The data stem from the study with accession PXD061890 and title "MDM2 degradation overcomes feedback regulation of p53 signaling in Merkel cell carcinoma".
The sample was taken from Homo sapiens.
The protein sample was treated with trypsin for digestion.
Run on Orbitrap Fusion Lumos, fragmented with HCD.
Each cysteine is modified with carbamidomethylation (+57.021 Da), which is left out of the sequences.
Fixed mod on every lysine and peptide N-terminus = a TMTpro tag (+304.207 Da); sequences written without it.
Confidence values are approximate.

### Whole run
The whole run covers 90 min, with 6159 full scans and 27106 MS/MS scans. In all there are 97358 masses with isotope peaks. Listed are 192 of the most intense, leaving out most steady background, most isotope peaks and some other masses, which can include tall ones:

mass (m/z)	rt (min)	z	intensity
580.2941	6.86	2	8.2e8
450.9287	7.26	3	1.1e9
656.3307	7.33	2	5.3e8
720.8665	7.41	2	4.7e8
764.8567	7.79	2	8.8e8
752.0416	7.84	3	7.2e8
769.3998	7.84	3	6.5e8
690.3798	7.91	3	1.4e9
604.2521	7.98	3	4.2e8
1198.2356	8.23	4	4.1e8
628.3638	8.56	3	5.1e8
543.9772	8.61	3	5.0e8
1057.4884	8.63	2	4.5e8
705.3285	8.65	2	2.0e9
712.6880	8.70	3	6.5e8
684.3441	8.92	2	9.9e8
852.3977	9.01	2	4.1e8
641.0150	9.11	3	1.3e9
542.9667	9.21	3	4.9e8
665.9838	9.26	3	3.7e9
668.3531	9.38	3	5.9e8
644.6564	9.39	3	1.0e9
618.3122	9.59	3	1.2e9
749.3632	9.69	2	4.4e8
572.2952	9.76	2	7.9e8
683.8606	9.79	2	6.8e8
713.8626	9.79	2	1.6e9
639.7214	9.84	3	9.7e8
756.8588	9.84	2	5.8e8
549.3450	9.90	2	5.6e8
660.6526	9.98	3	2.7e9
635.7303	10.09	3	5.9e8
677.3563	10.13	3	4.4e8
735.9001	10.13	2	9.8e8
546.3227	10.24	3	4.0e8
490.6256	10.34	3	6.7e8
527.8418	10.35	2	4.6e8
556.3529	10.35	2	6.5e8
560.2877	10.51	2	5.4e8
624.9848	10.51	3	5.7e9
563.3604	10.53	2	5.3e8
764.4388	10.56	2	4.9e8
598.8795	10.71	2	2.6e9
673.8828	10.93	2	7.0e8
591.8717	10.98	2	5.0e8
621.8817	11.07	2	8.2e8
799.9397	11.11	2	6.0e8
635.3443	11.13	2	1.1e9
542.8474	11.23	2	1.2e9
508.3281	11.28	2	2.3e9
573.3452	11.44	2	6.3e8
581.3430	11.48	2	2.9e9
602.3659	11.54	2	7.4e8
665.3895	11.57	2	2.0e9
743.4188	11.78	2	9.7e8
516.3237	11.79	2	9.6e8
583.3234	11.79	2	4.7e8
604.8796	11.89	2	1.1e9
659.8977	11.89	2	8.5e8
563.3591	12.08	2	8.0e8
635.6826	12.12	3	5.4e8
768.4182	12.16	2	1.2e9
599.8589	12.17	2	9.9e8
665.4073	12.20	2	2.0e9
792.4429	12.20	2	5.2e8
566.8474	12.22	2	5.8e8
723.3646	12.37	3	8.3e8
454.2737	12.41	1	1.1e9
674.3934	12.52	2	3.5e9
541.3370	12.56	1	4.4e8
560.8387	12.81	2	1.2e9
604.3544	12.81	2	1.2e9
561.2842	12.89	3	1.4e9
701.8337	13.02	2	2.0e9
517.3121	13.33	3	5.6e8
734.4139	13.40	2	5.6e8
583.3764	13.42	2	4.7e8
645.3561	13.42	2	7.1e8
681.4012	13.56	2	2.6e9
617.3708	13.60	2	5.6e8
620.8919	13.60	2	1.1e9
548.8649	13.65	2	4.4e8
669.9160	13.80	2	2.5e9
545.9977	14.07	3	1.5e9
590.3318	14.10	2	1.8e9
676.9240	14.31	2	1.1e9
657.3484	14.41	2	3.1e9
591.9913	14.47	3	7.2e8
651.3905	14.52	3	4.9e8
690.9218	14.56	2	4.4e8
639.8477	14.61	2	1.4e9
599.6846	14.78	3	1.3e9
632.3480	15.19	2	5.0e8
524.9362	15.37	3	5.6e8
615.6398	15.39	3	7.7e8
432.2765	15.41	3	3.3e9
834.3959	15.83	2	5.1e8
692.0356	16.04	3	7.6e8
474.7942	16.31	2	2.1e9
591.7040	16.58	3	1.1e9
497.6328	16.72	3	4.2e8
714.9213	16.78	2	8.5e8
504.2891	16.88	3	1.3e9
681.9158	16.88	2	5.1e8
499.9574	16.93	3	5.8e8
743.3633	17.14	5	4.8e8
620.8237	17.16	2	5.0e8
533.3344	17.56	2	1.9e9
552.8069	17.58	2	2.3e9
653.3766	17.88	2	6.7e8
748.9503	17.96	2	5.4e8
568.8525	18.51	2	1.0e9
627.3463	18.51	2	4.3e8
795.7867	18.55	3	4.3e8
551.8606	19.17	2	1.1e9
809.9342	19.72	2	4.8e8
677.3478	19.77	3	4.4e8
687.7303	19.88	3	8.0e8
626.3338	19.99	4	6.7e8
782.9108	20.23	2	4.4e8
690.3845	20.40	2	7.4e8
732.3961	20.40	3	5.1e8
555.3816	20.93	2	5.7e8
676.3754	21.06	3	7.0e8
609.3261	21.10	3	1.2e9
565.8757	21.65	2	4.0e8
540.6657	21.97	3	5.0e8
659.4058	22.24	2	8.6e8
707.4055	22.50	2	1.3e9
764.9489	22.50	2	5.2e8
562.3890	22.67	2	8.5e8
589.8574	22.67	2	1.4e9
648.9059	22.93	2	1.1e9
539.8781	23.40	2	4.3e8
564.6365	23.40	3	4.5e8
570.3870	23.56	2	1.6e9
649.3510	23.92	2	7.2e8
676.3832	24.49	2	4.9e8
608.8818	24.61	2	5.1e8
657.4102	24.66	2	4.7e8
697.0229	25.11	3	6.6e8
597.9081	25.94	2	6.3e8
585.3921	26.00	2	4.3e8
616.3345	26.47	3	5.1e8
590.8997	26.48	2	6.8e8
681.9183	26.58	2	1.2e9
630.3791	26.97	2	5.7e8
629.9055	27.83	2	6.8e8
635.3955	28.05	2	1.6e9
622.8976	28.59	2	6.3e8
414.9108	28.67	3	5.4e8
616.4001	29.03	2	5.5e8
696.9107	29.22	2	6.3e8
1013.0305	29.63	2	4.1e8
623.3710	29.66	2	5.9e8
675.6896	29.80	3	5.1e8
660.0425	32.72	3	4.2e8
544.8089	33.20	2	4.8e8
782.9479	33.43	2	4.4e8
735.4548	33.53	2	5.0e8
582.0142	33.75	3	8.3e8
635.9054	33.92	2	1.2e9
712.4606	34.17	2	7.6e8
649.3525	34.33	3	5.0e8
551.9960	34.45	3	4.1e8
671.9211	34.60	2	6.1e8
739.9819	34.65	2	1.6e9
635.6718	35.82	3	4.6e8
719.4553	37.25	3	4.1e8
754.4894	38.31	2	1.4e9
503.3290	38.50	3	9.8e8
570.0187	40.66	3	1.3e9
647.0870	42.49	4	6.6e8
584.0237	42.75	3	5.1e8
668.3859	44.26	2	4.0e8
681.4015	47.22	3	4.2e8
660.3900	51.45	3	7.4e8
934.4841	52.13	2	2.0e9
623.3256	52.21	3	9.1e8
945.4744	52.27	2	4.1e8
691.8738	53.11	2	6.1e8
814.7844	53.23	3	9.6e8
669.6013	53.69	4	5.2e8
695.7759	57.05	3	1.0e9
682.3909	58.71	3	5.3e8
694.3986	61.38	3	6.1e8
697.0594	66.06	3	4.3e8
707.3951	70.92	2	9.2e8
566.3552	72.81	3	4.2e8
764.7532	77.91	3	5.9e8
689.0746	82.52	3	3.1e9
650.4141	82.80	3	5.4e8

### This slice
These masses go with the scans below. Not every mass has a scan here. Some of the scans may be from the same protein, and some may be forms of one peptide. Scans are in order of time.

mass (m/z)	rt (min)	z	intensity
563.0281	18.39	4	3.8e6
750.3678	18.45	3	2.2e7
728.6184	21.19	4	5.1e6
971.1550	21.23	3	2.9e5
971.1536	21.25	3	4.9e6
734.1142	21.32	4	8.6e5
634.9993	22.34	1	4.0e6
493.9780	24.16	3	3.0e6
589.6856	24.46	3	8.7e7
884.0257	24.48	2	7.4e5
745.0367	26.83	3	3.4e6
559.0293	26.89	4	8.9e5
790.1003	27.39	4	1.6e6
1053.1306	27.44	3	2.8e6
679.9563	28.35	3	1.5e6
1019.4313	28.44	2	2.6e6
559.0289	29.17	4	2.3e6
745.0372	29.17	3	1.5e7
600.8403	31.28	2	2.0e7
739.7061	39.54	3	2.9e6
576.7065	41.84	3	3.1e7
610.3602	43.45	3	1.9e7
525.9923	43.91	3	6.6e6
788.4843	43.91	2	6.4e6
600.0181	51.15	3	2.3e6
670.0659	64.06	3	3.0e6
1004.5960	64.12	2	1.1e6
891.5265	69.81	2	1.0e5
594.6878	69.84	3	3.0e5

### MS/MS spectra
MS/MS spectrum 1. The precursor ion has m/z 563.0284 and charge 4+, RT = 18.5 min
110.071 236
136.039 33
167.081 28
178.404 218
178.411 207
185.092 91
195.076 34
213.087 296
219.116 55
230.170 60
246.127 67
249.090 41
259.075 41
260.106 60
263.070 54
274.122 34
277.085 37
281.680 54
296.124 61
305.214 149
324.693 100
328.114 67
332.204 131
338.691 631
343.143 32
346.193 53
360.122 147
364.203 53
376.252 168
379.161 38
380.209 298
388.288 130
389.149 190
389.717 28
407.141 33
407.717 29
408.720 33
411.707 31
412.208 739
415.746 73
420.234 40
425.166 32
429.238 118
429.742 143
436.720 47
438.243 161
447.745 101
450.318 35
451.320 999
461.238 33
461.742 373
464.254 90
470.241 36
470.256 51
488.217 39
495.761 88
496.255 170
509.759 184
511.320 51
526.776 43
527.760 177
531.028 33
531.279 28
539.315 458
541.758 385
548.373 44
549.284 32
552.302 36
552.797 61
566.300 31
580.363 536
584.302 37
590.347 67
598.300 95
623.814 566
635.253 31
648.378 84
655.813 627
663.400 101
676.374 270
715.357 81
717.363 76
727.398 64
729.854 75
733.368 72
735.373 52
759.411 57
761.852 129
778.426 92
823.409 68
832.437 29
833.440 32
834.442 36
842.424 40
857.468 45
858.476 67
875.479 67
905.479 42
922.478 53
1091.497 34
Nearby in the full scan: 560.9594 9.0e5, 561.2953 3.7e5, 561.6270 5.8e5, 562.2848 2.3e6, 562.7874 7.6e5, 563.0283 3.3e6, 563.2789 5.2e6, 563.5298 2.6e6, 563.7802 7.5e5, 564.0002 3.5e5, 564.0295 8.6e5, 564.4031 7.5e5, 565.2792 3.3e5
Sequence: AYHM(ox)VCLDPDM(ox)EK (99%)
Peaks accounted for:
- 110.071: immonium H
- 185.092: int DP-CO
- 213.087: int DP
- 246.127: int CL-CO
- 249.090: int M(ox)E-CO
- 259.075: int M(ox)E-H2O
- 260.106: int VC
- 263.070: int DM(ox)
- 274.122: int CL
- 277.085: int M(ox)E
- 281.680: y2-H2O++
- 305.214: tag ion
- 328.114: int DPD
- 332.204: y3-CH4SO++
- 338.691: b3++
- 360.122: int PDM(ox)
- 364.203: y3++
- 376.252: b1+
- 389.149: int CLD
- 407.141: int M(ox)VC
- 412.208: b4++
- 438.243: y5-CH4SO++
- 451.320: y1+
- 461.238: y5-H2O++
- 461.742: b5++
- 470.241: y5++
- 488.217: int VCLD
- 511.320: a2+
- 527.760: y6++
- 539.315: b2+
- 541.758: b6++
- 552.302: y7-CH4SO++
- 580.363: y2+
- 584.302: y7++
- 598.300: b7++
- 648.378: a3+
- 655.813: b8++
- 663.400: y3-CH4SO+
- 676.374: b3+
- 727.398: y3+
- 759.411: b4-CH4SO+
- 761.852: b10++
- 778.426: y4-CH4SO+
- 823.409: b4+
- 842.424: y4+
- 858.476: b5-CH4SO+
- 875.479: y5-CH4SO+
- 922.478: b5+

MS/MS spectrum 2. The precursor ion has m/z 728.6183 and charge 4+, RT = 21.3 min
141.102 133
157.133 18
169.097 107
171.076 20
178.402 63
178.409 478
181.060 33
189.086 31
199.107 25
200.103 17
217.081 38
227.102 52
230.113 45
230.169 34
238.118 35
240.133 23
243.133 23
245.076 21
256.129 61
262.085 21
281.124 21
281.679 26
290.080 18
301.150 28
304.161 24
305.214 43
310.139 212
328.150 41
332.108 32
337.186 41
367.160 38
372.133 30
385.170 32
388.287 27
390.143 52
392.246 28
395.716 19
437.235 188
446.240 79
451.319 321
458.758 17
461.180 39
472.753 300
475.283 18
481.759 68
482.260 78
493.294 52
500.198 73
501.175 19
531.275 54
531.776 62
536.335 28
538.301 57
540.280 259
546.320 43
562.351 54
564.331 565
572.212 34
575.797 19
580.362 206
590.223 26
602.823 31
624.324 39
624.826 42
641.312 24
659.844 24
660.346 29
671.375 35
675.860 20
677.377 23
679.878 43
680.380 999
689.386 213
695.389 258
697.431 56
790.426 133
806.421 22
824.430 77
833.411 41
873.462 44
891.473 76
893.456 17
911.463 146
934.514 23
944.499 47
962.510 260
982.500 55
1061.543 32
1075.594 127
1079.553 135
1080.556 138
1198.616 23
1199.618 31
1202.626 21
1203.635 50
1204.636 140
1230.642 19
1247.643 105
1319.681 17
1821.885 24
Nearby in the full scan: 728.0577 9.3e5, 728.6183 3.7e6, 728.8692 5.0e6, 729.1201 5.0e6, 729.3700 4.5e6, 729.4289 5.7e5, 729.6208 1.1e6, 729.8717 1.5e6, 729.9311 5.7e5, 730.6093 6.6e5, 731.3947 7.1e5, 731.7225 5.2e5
Sequence: STAPETAIECTQAPAPASEDEK (99%)
Peaks accounted for:
- 141.102: int AP-CO
- 169.097: int AP
- 189.086: int SE-CO
- 199.107: int PE-CO
- 200.103: int QA
- 217.081: int SE
- 227.102: int PE
- 230.113: int TQ
- 238.118: int PAS-H2O
- 240.133: int APA
- 243.133: int IE
- 245.076: int ED
- 256.129: int PAS
- 262.085: int CT
- 281.679: y2-H2O++
- 290.080: int EC
- 301.150: int TQA
- 305.214: tag ion
- 310.139: int PET-H2O
- 328.150: int PET
- 332.108: int SED
- 337.186: int APAP
- 372.133: int CTQ-H2O
- 385.170: int PASE
- 390.143: int CTQ
- 392.246: b1+
- 451.319: y1+
- 461.180: int CTQA
- 475.283: b2-H2O+
- 493.294: b2+
- 500.198: int PASED
- 531.275: y7-H2O++
- 531.776: y7-H2O++ isotope
- 536.335: a3+
- 540.280: y7++
- 546.320: b3-H2O+
- 562.351: y2-H2O+
- 564.331: b3+
- 575.797: y8++
- 580.362: y2+
- 624.324: y9++
- 624.826: y9++ isotope
- 641.312: int PETAIE
- 659.844: y10++
- 660.346: y10++ isotope
- 677.377: y3-H2O+
- 695.389: y3+
- 790.426: b5+
- 806.421: y4-H2O+
- 824.430: y4+
- 873.462: b6-H2O+
- 891.473: b6+
- 893.456: y5-H2O+
- 911.463: y5+
- 934.514: a7+
- 944.499: b7-H2O+
- 962.510: b7+
- 982.500: y6+
- 1061.543: y7-H2O+
- 1075.594: b8+
- 1079.553: y7+
- 1080.556: y7+ isotope
- 1204.636: b9+
- 1247.643: y9+

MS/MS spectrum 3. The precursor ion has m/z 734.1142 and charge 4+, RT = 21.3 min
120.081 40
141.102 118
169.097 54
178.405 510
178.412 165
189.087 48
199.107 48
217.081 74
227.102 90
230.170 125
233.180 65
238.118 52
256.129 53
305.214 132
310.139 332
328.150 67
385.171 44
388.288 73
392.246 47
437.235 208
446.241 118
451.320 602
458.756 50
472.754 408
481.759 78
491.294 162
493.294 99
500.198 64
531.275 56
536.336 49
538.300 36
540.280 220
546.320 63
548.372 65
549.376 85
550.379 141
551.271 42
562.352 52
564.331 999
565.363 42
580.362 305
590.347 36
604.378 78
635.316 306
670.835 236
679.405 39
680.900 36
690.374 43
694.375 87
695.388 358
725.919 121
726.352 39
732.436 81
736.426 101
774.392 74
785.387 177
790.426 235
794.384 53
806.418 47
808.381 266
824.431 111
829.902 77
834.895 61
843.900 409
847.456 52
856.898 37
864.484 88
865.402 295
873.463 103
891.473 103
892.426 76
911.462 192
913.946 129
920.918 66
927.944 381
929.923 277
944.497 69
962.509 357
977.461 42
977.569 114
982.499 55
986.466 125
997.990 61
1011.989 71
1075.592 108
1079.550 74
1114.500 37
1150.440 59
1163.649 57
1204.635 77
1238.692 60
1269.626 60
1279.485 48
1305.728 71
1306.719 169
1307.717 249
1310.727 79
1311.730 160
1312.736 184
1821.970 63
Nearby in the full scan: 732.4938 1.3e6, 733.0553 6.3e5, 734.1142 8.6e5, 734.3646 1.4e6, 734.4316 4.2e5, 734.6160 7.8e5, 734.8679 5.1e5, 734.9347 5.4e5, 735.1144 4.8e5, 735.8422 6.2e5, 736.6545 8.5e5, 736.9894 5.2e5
Sequence: not identified

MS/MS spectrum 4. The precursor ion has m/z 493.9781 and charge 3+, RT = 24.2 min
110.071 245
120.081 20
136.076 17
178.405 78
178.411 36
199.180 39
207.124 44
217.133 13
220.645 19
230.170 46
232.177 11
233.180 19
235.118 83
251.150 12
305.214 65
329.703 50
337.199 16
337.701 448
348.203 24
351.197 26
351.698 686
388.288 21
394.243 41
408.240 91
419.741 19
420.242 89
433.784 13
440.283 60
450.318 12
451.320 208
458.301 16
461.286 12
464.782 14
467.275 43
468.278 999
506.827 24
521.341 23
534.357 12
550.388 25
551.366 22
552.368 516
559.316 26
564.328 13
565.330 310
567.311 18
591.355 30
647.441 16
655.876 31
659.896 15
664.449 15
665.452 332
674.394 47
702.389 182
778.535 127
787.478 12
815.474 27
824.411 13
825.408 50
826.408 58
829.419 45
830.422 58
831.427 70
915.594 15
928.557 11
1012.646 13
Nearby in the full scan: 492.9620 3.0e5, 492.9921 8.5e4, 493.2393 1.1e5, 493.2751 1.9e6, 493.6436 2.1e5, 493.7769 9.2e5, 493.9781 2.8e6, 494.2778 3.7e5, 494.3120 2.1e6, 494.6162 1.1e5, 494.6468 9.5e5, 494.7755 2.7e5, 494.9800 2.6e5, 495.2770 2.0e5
Sequence: YPHLITK (99%)
Peaks accounted for:
- 110.071: immonium H
- 136.076: immonium Y
- 207.124: int PH-CO
- 235.118: int PH
- 251.150: int HL
- 305.214: tag ion
- 348.203: int PHL
- 351.698: b3++
- 408.240: b4++
- 440.283: a1+
- 451.320: y1+
- 458.301: y5++
- 461.286: int PHLI
- 464.782: b5++
- 468.278: b1+
- 506.827: y6++
- 534.357: y2-H2O+
- 552.368: y2+
- 565.330: b2+
- 647.441: y3-H2O+
- 665.452: y3+
- 674.394: a3+
- 702.389: b3+
- 778.535: y4+
- 787.478: a4+
- 815.474: b4+
- 915.594: y5+
- 928.557: b5+
- 1012.646: y6+

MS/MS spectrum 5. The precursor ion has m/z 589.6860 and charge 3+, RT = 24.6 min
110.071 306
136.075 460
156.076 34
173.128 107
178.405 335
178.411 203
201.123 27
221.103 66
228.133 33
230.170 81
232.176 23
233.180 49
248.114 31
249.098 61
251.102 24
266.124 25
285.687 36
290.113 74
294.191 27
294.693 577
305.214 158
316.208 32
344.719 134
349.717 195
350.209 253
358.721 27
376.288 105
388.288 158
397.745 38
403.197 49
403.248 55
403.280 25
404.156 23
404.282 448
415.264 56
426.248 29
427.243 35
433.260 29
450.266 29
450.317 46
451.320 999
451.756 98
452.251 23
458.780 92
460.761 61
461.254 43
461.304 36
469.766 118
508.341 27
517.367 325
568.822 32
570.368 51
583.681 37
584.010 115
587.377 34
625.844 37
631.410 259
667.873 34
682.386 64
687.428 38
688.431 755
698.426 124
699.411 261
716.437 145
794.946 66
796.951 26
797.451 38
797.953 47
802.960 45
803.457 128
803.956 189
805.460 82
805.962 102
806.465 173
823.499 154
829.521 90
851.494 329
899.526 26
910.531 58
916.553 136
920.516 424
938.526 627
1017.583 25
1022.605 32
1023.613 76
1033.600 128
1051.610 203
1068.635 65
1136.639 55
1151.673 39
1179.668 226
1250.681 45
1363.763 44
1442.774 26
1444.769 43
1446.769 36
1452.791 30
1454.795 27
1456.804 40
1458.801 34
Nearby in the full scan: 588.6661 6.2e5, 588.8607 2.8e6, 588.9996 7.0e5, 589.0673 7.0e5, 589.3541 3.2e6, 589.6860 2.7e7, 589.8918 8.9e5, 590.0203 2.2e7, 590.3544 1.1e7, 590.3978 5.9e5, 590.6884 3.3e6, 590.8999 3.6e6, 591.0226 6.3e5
Sequence: VLNGYSLQHK (99%)
Peaks accounted for:
- 110.071: immonium H
- 136.075: immonium Y
- 173.128: int SL-CO
- 201.123: int SL
- 228.133: int LN
- 251.102: int YS
- 266.124: int QH
- 294.693: y2++
- 305.214: tag ion
- 350.209: y3-NH3++
- 358.721: y3++
- 376.288: a1+
- 404.282: b1+
- 415.264: y4++
- 450.266: y5-NH3++
- 451.320: y1+
- 458.780: y5++
- 517.367: b2+
- 568.822: y7++
- 570.368: y2-H2O+
- 583.681: p-H2O+++
- 584.010: p-NH3+++
- 625.844: y8++
- 631.410: b3+
- 682.386: y9++
- 688.431: b4+
- 698.426: y3-H2O+
- 699.411: y3-NH3+
- 716.437: y3+
- 823.499: a5+
- 829.521: y4+
- 851.494: b5+
- 899.526: y5-NH3+
- 910.531: a6+
- 916.553: y5+
- 920.516: b6-H2O+
- 938.526: b6+
- 1023.613: a7+
- 1033.600: b7-H2O+
- 1051.610: b7+
- 1136.639: y7+
- 1151.673: a8+
- 1179.668: b8+
- 1250.681: y8+
- 1363.763: y9+

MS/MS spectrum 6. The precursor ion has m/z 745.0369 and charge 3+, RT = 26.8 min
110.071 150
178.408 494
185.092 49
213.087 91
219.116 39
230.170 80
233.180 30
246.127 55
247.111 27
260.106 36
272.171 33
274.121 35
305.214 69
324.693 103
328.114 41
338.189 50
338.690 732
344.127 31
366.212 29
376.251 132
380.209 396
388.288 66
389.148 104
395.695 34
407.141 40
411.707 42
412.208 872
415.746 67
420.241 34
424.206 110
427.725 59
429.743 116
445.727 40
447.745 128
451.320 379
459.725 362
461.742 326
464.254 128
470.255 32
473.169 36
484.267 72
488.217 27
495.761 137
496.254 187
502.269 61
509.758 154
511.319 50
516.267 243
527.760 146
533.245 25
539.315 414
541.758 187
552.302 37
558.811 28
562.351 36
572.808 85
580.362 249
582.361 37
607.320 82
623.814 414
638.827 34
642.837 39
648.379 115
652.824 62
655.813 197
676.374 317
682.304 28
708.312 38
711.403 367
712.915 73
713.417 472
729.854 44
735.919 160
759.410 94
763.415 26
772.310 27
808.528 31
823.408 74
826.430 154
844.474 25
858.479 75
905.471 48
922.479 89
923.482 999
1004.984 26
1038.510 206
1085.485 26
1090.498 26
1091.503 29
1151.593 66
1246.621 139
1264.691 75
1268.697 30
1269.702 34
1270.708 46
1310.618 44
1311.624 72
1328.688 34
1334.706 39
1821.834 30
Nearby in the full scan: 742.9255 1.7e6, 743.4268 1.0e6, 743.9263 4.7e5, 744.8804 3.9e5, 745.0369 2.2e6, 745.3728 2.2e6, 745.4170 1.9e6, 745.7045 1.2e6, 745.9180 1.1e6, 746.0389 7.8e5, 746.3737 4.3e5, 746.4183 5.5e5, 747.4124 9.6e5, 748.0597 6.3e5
Compared with scan 1, the neutral mass is about 16.00 Da lighter. The peaks in common include that scan's b4+, b4++, b5+, b5++, b6++, b8++, y1+ and y2+. Shifted by that mass: that scan's y3+ to 711.403, y4+ to 826.430.
Sequence: AYHM(ox)VCLDPDMEK (99%)
Peaks accounted for:
- 110.071: immonium H
- 185.092: int DP-CO
- 213.087: int DP
- 219.116: int M(ox)V-CO
- 246.127: int CL-CO
- 247.111: int M(ox)V
- 260.106: int VC
- 274.121: int CL
- 305.214: tag ion
- 328.114: int DPD
- 338.690: b3++
- 344.127: int PDM
- 376.251: b1+
- 389.148: int CLD
- 407.141: int M(ox)VC
- 412.208: b4++
- 451.320: y1+
- 461.742: b5++
- 473.169: int PDME
- 488.217: int VCLD
- 511.319: a2+
- 539.315: b2+
- 541.758: b6++
- 562.351: y2-H2O+
- 580.362: y2+
- 648.379: a3+
- 655.813: b8++
- 676.374: b3+
- 711.403: y3+
- 759.410: b4-CH4SO+
- 823.408: b4+
- 826.430: y4+
- 858.479: b5-CH4SO+
- 905.471: y5-H2O+
- 922.479: b5+
- 923.482: y5+
- 1038.510: y6+
- 1151.593: y7+
- 1246.621: b8-CH4SO+
- 1310.618: b8+
- 1311.624: y8+

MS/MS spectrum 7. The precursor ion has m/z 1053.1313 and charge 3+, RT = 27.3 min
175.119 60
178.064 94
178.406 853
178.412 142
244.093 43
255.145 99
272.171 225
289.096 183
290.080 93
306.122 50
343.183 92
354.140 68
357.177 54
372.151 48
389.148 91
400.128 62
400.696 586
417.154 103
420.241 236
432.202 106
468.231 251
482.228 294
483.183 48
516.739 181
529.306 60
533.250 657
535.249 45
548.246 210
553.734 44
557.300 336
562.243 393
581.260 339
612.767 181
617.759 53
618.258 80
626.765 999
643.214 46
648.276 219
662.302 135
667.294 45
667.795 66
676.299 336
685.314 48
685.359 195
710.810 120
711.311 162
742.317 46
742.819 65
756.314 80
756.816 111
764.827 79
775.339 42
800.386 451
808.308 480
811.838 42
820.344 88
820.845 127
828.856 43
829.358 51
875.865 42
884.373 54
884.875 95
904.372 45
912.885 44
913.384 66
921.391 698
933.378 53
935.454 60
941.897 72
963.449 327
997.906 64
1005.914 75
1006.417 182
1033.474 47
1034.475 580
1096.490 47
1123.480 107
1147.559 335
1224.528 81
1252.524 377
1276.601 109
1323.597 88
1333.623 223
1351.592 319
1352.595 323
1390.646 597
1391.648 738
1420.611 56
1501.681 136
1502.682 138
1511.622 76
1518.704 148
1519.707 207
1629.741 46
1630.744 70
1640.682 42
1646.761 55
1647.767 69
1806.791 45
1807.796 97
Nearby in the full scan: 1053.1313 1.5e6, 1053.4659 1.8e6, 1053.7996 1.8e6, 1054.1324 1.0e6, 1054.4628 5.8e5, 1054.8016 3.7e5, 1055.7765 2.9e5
Sequence: DHQDYCEVCQQGGEIILCDTCPR (99%)
Peaks accounted for:
- 175.119: y1+
- 244.093: int QD
- 255.145: y2-NH3+
- 272.171: y2+
- 289.096: int CQ
- 290.080: int CE
- 343.183: b3++
- 357.177: int GGEI
- 372.151: int QGGE
- 389.148: int CEV
- 400.696: b4++
- 417.154: int CQQ
- 420.241: b1+
- 432.202: y3+
- 482.228: b5++
- 529.306: a2+
- 533.250: y4+
- 553.734: b6-NH3++
- 557.300: b2+
- 562.243: b6++
- 617.759: b7-H2O++
- 618.258: b7-H2O++ isotope
- 626.765: b7++
- 648.276: y5+
- 667.294: b8-H2O++
- 667.795: b8-H2O++ isotope
- 676.299: b8++
- 685.359: b3+
- 756.314: b9++
- 756.816: b9++ isotope
- 800.386: b4+
- 808.308: y6+
- 820.344: b10++
- 820.845: b10++ isotope
- 875.865: b11-NH3++
- 884.373: b11++
- 884.875: b11++ isotope
- 904.372: y7-NH3+
- 912.885: b12++
- 913.384: y22+++
- 921.391: y7+
- 935.454: a5+
- 963.449: b5+
- 1005.914: b14++
- 1034.475: y8+
- 1123.480: b6+
- 1147.559: y9+
- 1224.528: a7+
- 1252.524: b7+
- 1276.601: y10+
- 1323.597: a8+
- 1333.623: y11+
- 1351.592: b8+
- 1352.595: b8+ isotope
- 1390.646: y12+
- 1391.648: y12+ isotope
- 1501.681: y13-NH3+
- 1502.682: y13-NH3+ isotope
- 1511.622: b9+
- 1518.704: y13+
- 1519.707: y13+ isotope
- 1629.741: y14-NH3+
- 1630.744: y14-NH3+ isotope
- 1646.761: y14+
- 1647.767: y14+ isotope
- 1806.791: y15+
- 1807.796: y15+ isotope

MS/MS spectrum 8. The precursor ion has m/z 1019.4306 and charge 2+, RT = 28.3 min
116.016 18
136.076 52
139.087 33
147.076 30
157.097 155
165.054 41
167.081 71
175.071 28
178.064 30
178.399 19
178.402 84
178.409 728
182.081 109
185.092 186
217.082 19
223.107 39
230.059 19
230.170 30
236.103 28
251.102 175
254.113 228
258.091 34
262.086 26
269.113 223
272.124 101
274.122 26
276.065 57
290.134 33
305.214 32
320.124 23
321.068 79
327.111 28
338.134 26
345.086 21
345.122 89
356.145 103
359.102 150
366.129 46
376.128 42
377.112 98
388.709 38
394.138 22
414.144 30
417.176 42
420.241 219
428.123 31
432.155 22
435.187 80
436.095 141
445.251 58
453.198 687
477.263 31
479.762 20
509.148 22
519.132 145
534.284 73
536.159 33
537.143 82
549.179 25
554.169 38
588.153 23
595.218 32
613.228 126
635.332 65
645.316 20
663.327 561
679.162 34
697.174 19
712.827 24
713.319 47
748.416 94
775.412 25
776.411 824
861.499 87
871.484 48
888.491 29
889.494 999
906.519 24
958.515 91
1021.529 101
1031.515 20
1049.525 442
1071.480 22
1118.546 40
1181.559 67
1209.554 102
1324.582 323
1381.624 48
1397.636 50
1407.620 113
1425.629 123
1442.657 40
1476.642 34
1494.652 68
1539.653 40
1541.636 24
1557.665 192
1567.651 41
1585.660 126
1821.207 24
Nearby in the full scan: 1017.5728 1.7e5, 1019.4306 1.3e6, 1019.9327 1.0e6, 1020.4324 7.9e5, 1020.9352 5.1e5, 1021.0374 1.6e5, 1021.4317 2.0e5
Sequence: DGGELLCCDTCPSSY (99%)
Peaks accounted for:
- 136.076: immonium Y
- 147.076: int SS-CO
- 157.097: int PS-CO
- 167.081: int PS-H2O
- 175.071: int SS
- 182.081: y1+
- 185.092: int PS
- 217.082: int DT
- 251.102: y2-H2O+
- 254.113: int PSS-H2O
- 258.091: int CP
- 262.086: int TC
- 269.113: y2+
- 272.124: int PSS
- 274.122: int LC
- 276.065: int CD
- 305.214: tag ion
- 321.068: int CC
- 327.111: int CPS-H2O
- 338.134: y3-H2O+
- 345.122: int CPS
- 356.145: y3+
- 359.102: int CDT-H2O
- 377.112: int CDT
- 420.241: b1+
- 432.155: int CPSS
- 435.187: y4-H2O+
- 436.095: int CCD
- 453.198: y4+
- 477.263: b2+
- 534.284: b3+
- 537.143: int CCDT
- 549.179: int LCCD
- 595.218: y5-H2O+
- 613.228: y5+
- 635.332: a4+
- 645.316: b4-H2O+
- 663.327: b4+
- 748.416: a5+
- 776.411: b5+
- 861.499: a6+
- 871.484: b6-H2O+
- 889.494: b6+
- 1021.529: a7+
- 1031.515: b7-H2O+
- 1049.525: b7+
- 1181.559: a8+
- 1209.554: b8+
- 1324.582: b9+
- 1397.636: a10+
- 1407.620: b10-H2O+
- 1425.629: b10+
- 1557.665: a11+
- 1567.651: b11-H2O+
- 1585.660: b11+

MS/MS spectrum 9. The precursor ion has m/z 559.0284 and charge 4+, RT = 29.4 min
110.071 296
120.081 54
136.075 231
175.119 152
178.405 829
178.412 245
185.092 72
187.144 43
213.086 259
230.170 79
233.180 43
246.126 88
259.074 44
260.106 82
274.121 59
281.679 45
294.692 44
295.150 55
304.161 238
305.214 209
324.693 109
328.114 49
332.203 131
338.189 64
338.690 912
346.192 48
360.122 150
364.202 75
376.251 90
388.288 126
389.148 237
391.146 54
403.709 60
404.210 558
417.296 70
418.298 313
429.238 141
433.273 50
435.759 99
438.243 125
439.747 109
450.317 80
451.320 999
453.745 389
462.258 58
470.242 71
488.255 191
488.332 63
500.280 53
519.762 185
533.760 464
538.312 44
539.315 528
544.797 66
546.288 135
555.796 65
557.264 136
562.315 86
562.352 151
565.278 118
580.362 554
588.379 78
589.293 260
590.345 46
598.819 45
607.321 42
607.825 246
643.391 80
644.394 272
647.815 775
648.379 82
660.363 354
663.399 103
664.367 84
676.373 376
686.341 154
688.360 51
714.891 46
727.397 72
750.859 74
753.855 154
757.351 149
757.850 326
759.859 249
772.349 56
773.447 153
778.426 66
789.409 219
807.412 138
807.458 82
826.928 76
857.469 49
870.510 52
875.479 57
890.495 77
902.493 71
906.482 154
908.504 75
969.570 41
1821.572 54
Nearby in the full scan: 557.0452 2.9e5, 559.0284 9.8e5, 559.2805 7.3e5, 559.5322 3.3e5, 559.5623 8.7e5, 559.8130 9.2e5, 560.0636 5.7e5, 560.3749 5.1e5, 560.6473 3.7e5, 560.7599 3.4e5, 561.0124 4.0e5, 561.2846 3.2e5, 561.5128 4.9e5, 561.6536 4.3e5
The same neutral mass as scan 6, in a different charge state, but 3 min later. A modification may sit on another residue here, which would move the fragments between the two sites. Shared peaks include scan 6's b1+, b2+, b3+, b3++, y1+ and y2+.
Sequence: AYHMVCLDPDM(ox)EK (99%)
Peaks accounted for:
- 110.071: immonium H
- 136.075: immonium Y
- 185.092: int DP-CO
- 213.086: int DP
- 246.126: int CL-CO
- 260.106: int VC
- 274.121: int CL
- 281.679: y2-H2O++
- 305.214: tag ion
- 328.114: int DPD
- 332.203: y3-CH4SO++
- 338.690: b3++
- 360.122: int PDM(ox)
- 364.202: y3++
- 376.251: b1+
- 389.148: int CLD
- 391.146: int MVC
- 404.210: b4++
- 438.243: y5-CH4SO++
- 451.320: y1+
- 453.745: b5++
- 470.242: y5++
- 533.760: b6++
- 539.315: b2+
- 562.352: y2-H2O+
- 580.362: y2+
- 647.815: b8++
- 648.379: a3+
- 663.399: y3-CH4SO+
- 676.373: b3+
- 727.397: y3+
- 753.855: b10++
- 778.426: y4-CH4SO+
- 789.409: b4-H2O+
- 807.412: b4+
- 875.479: y5-CH4SO+
- 906.482: b5+

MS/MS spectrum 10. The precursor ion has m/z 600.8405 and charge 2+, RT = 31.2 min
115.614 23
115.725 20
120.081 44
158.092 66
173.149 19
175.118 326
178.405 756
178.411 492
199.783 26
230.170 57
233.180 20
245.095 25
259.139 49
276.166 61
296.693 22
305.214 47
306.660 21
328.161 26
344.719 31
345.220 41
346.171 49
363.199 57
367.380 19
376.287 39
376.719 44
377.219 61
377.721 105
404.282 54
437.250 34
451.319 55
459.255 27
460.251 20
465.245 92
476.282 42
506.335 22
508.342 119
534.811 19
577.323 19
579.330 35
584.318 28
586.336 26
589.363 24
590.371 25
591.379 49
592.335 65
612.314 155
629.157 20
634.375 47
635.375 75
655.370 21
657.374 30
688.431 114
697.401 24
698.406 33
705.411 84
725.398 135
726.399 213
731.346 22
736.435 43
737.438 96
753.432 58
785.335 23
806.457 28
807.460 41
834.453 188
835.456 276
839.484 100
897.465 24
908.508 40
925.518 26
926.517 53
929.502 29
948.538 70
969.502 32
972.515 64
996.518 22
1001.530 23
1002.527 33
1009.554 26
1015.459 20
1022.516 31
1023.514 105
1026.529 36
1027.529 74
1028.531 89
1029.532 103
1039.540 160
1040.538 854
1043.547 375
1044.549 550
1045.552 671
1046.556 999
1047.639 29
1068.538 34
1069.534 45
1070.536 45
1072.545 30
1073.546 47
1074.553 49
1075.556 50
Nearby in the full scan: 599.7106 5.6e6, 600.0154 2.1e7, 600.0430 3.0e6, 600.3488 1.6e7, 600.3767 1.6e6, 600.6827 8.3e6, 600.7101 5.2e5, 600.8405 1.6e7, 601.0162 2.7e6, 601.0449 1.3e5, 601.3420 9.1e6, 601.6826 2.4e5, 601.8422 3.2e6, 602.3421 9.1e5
Sequence: CFLLSTR (80%); or CFILSTR (5%)
These differ only by I and L, which have the same mass.
Peaks accounted for (best match):
- 120.081: immonium F
- 158.092: y1-NH3+
- 175.118: y1+
- 259.139: y2-NH3+
- 276.166: y2+
- 305.214: tag ion
- 346.171: y3-NH3+
- 363.199: y3+
- 437.250: a1+
- 459.255: y4-NH3+
- 465.245: b1+
- 476.282: y4+
- 584.318: a2+
- 589.363: y5+
- 612.314: b2+
- 697.401: a3+
- 725.398: b3+
- 736.435: y6+
- 925.518: b5+

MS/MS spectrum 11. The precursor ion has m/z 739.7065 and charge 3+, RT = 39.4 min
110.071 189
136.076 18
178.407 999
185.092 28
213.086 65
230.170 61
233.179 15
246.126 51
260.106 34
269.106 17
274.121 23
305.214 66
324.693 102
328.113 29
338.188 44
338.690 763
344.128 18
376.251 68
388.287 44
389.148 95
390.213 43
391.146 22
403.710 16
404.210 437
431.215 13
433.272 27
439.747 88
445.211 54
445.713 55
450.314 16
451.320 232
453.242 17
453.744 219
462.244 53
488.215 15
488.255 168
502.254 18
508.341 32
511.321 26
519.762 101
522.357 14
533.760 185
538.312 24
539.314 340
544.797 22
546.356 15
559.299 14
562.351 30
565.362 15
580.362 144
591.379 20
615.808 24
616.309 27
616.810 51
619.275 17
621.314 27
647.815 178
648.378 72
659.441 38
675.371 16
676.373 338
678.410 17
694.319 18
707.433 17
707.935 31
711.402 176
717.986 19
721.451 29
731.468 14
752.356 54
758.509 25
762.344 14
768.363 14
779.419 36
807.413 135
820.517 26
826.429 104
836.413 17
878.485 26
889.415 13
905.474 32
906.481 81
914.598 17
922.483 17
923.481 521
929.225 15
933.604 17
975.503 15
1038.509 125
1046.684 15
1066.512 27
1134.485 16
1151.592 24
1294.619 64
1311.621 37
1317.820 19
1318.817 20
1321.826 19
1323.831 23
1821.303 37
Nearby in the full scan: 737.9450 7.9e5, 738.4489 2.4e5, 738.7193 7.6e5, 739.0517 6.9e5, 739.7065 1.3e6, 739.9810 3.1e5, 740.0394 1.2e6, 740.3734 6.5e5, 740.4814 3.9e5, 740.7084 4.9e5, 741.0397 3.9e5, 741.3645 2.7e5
Compared with scan 9, this peptide measures about 15.99 Da lighter. Shared peaks include scan 9's b4+, b4++, b5+, b5++, b6++, b8++, y1+ and y2+. Shifted by that mass, divided by the ion's charge: scan 9's y3+ to 711.402, y5++ to 462.244.
Sequence: AYHMVCLDPDMEK (99%)
Peaks accounted for:
- 110.071: immonium H
- 136.076: immonium Y
- 185.092: int DP-CO
- 213.086: int DP
- 246.126: int CL-CO
- 260.106: int VC
- 269.106: int HM
- 274.121: int CL
- 305.214: tag ion
- 328.113: int DPD
- 338.690: b3++
- 344.128: int PDM
- 376.251: b1+
- 389.148: int CLD
- 391.146: int MVC
- 404.210: b4++
- 451.320: y1+
- 453.242: y5-H2O++
- 453.744: b5++
- 462.244: y5++
- 488.215: int VCLD
- 511.321: a2+
- 519.762: y6++
- 533.760: b6++
- 539.314: b2+
- 562.351: y2-H2O+
- 580.362: y2+
- 647.815: b8++
- 648.378: a3+
- 676.373: b3+
- 711.402: y3+
- 779.419: a4+
- 807.413: b4+
- 826.429: y4+
- 878.485: a5+
- 905.474: y5-H2O+
- 906.481: b5+
- 923.481: y5+
- 1038.509: y6+
- 1066.512: b6+
- 1151.592: y7+
- 1294.619: b8+
- 1311.621: y8+

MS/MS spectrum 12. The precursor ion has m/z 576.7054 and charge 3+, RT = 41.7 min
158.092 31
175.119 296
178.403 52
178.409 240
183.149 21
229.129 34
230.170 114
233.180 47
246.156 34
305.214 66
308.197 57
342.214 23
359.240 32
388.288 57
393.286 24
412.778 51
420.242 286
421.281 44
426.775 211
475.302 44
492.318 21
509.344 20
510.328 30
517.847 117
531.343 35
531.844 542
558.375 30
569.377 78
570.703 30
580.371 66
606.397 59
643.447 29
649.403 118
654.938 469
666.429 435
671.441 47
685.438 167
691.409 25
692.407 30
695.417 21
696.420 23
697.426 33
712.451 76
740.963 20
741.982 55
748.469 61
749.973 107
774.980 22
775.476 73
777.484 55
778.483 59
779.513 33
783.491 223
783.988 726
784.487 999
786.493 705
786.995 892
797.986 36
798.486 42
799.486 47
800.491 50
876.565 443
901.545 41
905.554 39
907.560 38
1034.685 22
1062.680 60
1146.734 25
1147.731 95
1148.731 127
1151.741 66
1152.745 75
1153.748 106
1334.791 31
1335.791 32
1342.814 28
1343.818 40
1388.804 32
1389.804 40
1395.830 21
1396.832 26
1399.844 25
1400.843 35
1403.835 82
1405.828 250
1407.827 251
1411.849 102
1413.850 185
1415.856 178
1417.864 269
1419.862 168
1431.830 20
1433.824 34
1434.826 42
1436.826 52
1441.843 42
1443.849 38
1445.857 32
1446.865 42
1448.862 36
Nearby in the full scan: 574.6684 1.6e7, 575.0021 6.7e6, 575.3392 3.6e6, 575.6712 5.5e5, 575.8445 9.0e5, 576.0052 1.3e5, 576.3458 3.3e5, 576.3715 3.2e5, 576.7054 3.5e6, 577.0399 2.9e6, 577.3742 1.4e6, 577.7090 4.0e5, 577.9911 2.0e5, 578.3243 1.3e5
Sequence: DKPLPPLLAR (99%)
Peaks accounted for:
- 158.092: y1-NH3+
- 175.119: y1+
- 229.129: y2-NH3+
- 246.156: y2+
- 305.214: tag ion
- 308.197: int PLP
- 342.214: y3-NH3+
- 359.240: y3+
- 420.242: b1+
- 421.281: int LPPL
- 426.775: b2++
- 475.302: b3++
- 492.318: int PPLLA
- 531.844: b4++
- 569.377: y5+
- 570.703: p-H2O+++
- 580.371: b5++
- 643.447: int KPL
- 649.403: y6-NH3+
- 654.938: y9++
- 666.429: y6+
- 685.438: b7++
- 741.982: b8++
- 779.513: y7+
- 876.565: y8+
- 1034.685: a4+
- 1062.680: b4+

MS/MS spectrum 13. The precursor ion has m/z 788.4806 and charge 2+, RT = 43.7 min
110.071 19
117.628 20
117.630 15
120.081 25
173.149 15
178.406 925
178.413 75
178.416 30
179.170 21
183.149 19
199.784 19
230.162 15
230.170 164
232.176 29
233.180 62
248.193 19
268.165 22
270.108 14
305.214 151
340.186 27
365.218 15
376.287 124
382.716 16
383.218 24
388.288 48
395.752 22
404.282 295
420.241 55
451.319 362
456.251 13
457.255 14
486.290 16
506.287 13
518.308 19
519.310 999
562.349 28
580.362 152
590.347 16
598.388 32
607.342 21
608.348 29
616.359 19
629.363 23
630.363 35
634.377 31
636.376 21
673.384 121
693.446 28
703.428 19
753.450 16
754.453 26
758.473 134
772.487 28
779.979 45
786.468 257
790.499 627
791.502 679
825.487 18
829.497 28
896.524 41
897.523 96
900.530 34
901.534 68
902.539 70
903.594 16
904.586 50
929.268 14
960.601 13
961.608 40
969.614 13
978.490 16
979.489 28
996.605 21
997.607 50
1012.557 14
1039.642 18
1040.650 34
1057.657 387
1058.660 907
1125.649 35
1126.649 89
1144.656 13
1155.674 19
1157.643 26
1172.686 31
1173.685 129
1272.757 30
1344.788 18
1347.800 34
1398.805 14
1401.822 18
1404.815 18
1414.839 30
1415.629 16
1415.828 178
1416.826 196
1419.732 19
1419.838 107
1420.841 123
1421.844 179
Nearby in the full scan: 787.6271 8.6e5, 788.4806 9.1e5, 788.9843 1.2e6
Sequence: VDPGLPLEK (95%)
Peaks accounted for:
- 268.165: int PGL
- 270.108: int DPG
- 305.214: tag ion
- 340.186: int PLE
- 365.218: int PGLP
- 376.287: a1+
- 395.752: y4++
- 404.282: b1+
- 451.319: y1+
- 519.310: b2+
- 562.349: y2-H2O+
- 580.362: y2+
- 607.342: int PGLPLE
- 616.359: b3+
- 673.384: b4+
- 693.446: y3+
- 758.473: a5+
- 772.487: y4-H2O+
- 786.468: b5+
- 790.499: y4+
- 960.601: y6+
- 996.605: b7+
- 1039.642: y7-H2O+
- 1057.657: y7+
- 1125.649: b8+
- 1172.686: y8+

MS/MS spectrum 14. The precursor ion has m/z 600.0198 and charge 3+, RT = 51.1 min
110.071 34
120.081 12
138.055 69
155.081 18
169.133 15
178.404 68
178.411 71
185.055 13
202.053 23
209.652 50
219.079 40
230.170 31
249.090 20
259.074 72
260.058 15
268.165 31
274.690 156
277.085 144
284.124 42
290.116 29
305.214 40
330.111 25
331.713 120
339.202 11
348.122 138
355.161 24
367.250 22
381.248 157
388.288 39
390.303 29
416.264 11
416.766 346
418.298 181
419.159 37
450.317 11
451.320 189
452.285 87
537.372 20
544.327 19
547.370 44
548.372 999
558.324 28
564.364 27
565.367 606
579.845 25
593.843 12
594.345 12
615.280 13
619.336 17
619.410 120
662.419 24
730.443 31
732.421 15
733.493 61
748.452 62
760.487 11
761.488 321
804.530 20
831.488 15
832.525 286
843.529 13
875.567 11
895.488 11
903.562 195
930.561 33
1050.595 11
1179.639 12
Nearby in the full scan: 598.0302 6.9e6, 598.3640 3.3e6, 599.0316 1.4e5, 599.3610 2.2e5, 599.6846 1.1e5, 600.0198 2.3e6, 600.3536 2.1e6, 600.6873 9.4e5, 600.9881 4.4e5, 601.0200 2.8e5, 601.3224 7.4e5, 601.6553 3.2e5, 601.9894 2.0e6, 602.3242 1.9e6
Sequence: LFPVAAM(ox)EAPK (99%)
Peaks accounted for:
- 120.081: immonium F
- 219.079: int AM(ox)
- 249.090: int M(ox)E-CO
- 259.074: int M(ox)E-H2O
- 268.165: int PVA
- 274.690: y2++
- 277.085: int M(ox)E
- 290.116: int AAM(ox)
- 305.214: tag ion
- 330.111: int AM(ox)E-H2O
- 339.202: int PVAA
- 348.122: int AM(ox)E
- 390.303: a1+
- 418.298: b1+
- 419.159: int AAM(ox)E
- 451.320: y1+
- 537.372: a2+
- 548.372: y2+
- 565.367: b2+
- 594.345: p-NH3+++
- 615.280: int PVAAM(ox)E
- 619.410: y3+
- 662.419: b3+
- 730.443: y4-H2O+
- 733.493: a4+
- 748.452: y4+
- 761.488: b4+
- 804.530: a5+
- 831.488: y5-CH4SO+
- 832.525: b5+
- 875.567: a6+
- 895.488: y5+
- 903.562: b6+
- 1050.595: b7+
- 1179.639: b8+

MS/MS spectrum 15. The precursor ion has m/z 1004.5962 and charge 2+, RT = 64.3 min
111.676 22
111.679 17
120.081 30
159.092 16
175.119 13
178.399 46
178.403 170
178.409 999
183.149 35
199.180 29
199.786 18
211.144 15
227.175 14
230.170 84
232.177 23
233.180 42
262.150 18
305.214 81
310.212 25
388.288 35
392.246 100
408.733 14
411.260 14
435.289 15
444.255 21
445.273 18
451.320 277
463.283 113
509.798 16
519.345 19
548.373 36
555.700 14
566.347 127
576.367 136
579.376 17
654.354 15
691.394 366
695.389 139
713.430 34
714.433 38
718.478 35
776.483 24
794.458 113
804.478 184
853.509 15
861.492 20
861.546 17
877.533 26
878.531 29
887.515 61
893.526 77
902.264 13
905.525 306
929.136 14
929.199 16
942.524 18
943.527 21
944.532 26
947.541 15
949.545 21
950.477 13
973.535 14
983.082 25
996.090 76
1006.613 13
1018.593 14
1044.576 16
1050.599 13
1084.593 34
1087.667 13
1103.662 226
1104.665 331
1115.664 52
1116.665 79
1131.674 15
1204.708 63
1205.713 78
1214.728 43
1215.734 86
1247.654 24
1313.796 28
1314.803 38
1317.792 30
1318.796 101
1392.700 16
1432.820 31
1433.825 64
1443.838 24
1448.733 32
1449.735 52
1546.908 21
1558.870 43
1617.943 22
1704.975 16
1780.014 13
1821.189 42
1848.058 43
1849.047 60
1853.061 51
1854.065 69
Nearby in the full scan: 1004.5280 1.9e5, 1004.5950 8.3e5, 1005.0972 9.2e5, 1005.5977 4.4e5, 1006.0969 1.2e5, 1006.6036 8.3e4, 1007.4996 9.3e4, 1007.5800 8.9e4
Sequence: SAIDLTPIVVEDK (99%)
Peaks accounted for:
- 183.149: int PI-CO
- 211.144: int PI
- 305.214: tag ion
- 310.212: int PIV
- 392.246: b1+
- 411.260: int TPIV
- 435.289: a2+
- 445.273: b2-H2O+
- 451.320: y1+
- 463.283: b2+
- 548.373: a3+
- 566.347: y2+
- 576.367: b3+
- 691.394: b4+
- 695.389: y3+
- 776.483: a5+
- 794.458: y4+
- 804.478: b5+
- 877.533: a6+
- 878.531: a6+ isotope
- 887.515: b6-H2O+
- 893.526: y5+
- 905.525: b6+
- 996.090: p-NH3++
- 1006.613: y6+
- 1087.667: a8+
- 1103.662: y7+
- 1115.664: b8+
- 1204.708: y8+
- 1205.713: y8+ isotope
- 1214.728: b9+
- 1313.796: b10+
- 1314.803: b10+ isotope
- 1317.792: y9+
- 1432.820: y10+

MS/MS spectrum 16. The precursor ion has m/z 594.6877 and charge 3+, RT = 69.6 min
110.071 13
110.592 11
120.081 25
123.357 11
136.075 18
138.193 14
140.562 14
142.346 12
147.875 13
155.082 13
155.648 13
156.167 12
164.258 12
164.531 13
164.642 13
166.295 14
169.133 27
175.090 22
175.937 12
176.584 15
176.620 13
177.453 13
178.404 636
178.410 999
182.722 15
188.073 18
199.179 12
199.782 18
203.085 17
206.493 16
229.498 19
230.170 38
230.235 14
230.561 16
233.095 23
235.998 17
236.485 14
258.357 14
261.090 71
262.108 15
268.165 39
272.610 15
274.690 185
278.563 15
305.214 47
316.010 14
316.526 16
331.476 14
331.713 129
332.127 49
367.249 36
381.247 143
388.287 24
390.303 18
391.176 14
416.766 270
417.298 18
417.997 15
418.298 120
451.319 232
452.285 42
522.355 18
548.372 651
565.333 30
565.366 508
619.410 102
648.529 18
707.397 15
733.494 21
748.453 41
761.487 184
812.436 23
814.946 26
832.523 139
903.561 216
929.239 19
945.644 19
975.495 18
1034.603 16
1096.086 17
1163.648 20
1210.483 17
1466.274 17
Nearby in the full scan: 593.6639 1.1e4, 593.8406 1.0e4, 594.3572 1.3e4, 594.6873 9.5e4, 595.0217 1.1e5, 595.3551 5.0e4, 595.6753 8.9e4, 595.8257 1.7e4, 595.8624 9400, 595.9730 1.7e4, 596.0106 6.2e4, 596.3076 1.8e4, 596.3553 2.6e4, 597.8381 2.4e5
Compared with scan 14, the neutral mass is about 16.00 Da lighter. Recurring here: scan 14's b4+, b5+, b6+, y1+, y2+, y2++, y3+ and y4+. Moved by the same mass: that scan's b7+ to 1034.603, b8+ to 1163.648.
Sequence: LFPVAAMEAPK (99%)
Peaks accounted for:
- 120.081: immonium F
- 175.090: int AM-CO
- 203.085: int AM
- 233.095: int ME-CO
- 261.090: int ME
- 268.165: int PVA
- 274.690: y2++
- 305.214: tag ion
- 332.127: int AME
- 390.303: a1+
- 418.298: b1+
- 451.319: y1+
- 548.372: y2+
- 565.366: b2+
- 619.410: y3+
- 733.494: a4+
- 748.453: y4+
- 761.487: b4+
- 832.523: b5+
- 903.561: b6+
- 1034.603: b7+
- 1163.648: b8+

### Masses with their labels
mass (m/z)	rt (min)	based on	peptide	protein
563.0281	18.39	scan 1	AYHM(ox)VCLDPDM(ox)EK	CHD4
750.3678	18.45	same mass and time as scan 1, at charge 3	AYHM(ox)VCLDPDM(ox)EK	CHD4
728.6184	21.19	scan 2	STAPETAIECTQAPAPASEDEK	CHD4
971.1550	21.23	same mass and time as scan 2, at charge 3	STAPETAIECTQAPAPASEDEK	CHD4
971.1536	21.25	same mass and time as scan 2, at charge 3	STAPETAIECTQAPAPASEDEK	CHD4
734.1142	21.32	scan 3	unassigned	-
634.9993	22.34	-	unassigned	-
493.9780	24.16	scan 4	YPHLITK	RAD54L2
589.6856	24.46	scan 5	VLNGYSLQHK	CHD4
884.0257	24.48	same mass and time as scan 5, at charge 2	VLNGYSLQHK	CHD4
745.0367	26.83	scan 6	AYHM(ox)VCLDPDMEK	CHD4
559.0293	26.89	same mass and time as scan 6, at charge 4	AYHM(ox)VCLDPDMEK	CHD4
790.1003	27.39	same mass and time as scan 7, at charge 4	DHQDYCEVCQQGGEIILCDTCPR	CHD4 (or a close relative)
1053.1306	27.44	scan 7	DHQDYCEVCQQGGEIILCDTCPR	CHD4 (or a close relative)
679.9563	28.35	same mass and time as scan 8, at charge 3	DGGELLCCDTCPSSY	CHD4
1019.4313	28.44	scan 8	DGGELLCCDTCPSSY	CHD4
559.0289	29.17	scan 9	AYHMVCLDPDM(ox)EK	CHD4
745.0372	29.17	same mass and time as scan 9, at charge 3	AYHMVCLDPDM(ox)EK	CHD4
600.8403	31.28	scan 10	CFLLSTR (I or L uncertain)	CHD4 (or a close relative)
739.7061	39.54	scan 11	AYHMVCLDPDMEK	CHD4
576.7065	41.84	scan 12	DKPLPPLLAR	CHD4 (or a close relative)
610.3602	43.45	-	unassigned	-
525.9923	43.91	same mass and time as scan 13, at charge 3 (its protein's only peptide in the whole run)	VDPGLPLEK	SHE (rests on one peptide)
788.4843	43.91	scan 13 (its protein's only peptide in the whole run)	VDPGLPLEK	SHE (rests on one peptide)
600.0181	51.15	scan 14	LFPVAAM(ox)EAPK	CHD4
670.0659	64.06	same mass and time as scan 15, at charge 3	SAIDLTPIVVEDK	CHD4
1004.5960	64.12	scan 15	SAIDLTPIVVEDK	CHD4
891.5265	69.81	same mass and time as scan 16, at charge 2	LFPVAAMEAPK	CHD4
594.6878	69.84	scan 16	LFPVAAMEAPK	CHD4

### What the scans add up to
- Scans 1, 2, 5, 6, 7, 8, 9, 10, 11, 12, 14, 15 and 16: 9 peptides of Chromodomain-helicase-DNA-binding protein 4 (CHD4, Q14839). These scans cover residues 368-403, 457-471, 888-897, 1024-1034, 1121-1127, 1397-1406, 1585-1606 and 1648-1660 of its 1912 residues. 3 of the peptides could also come from a close relative.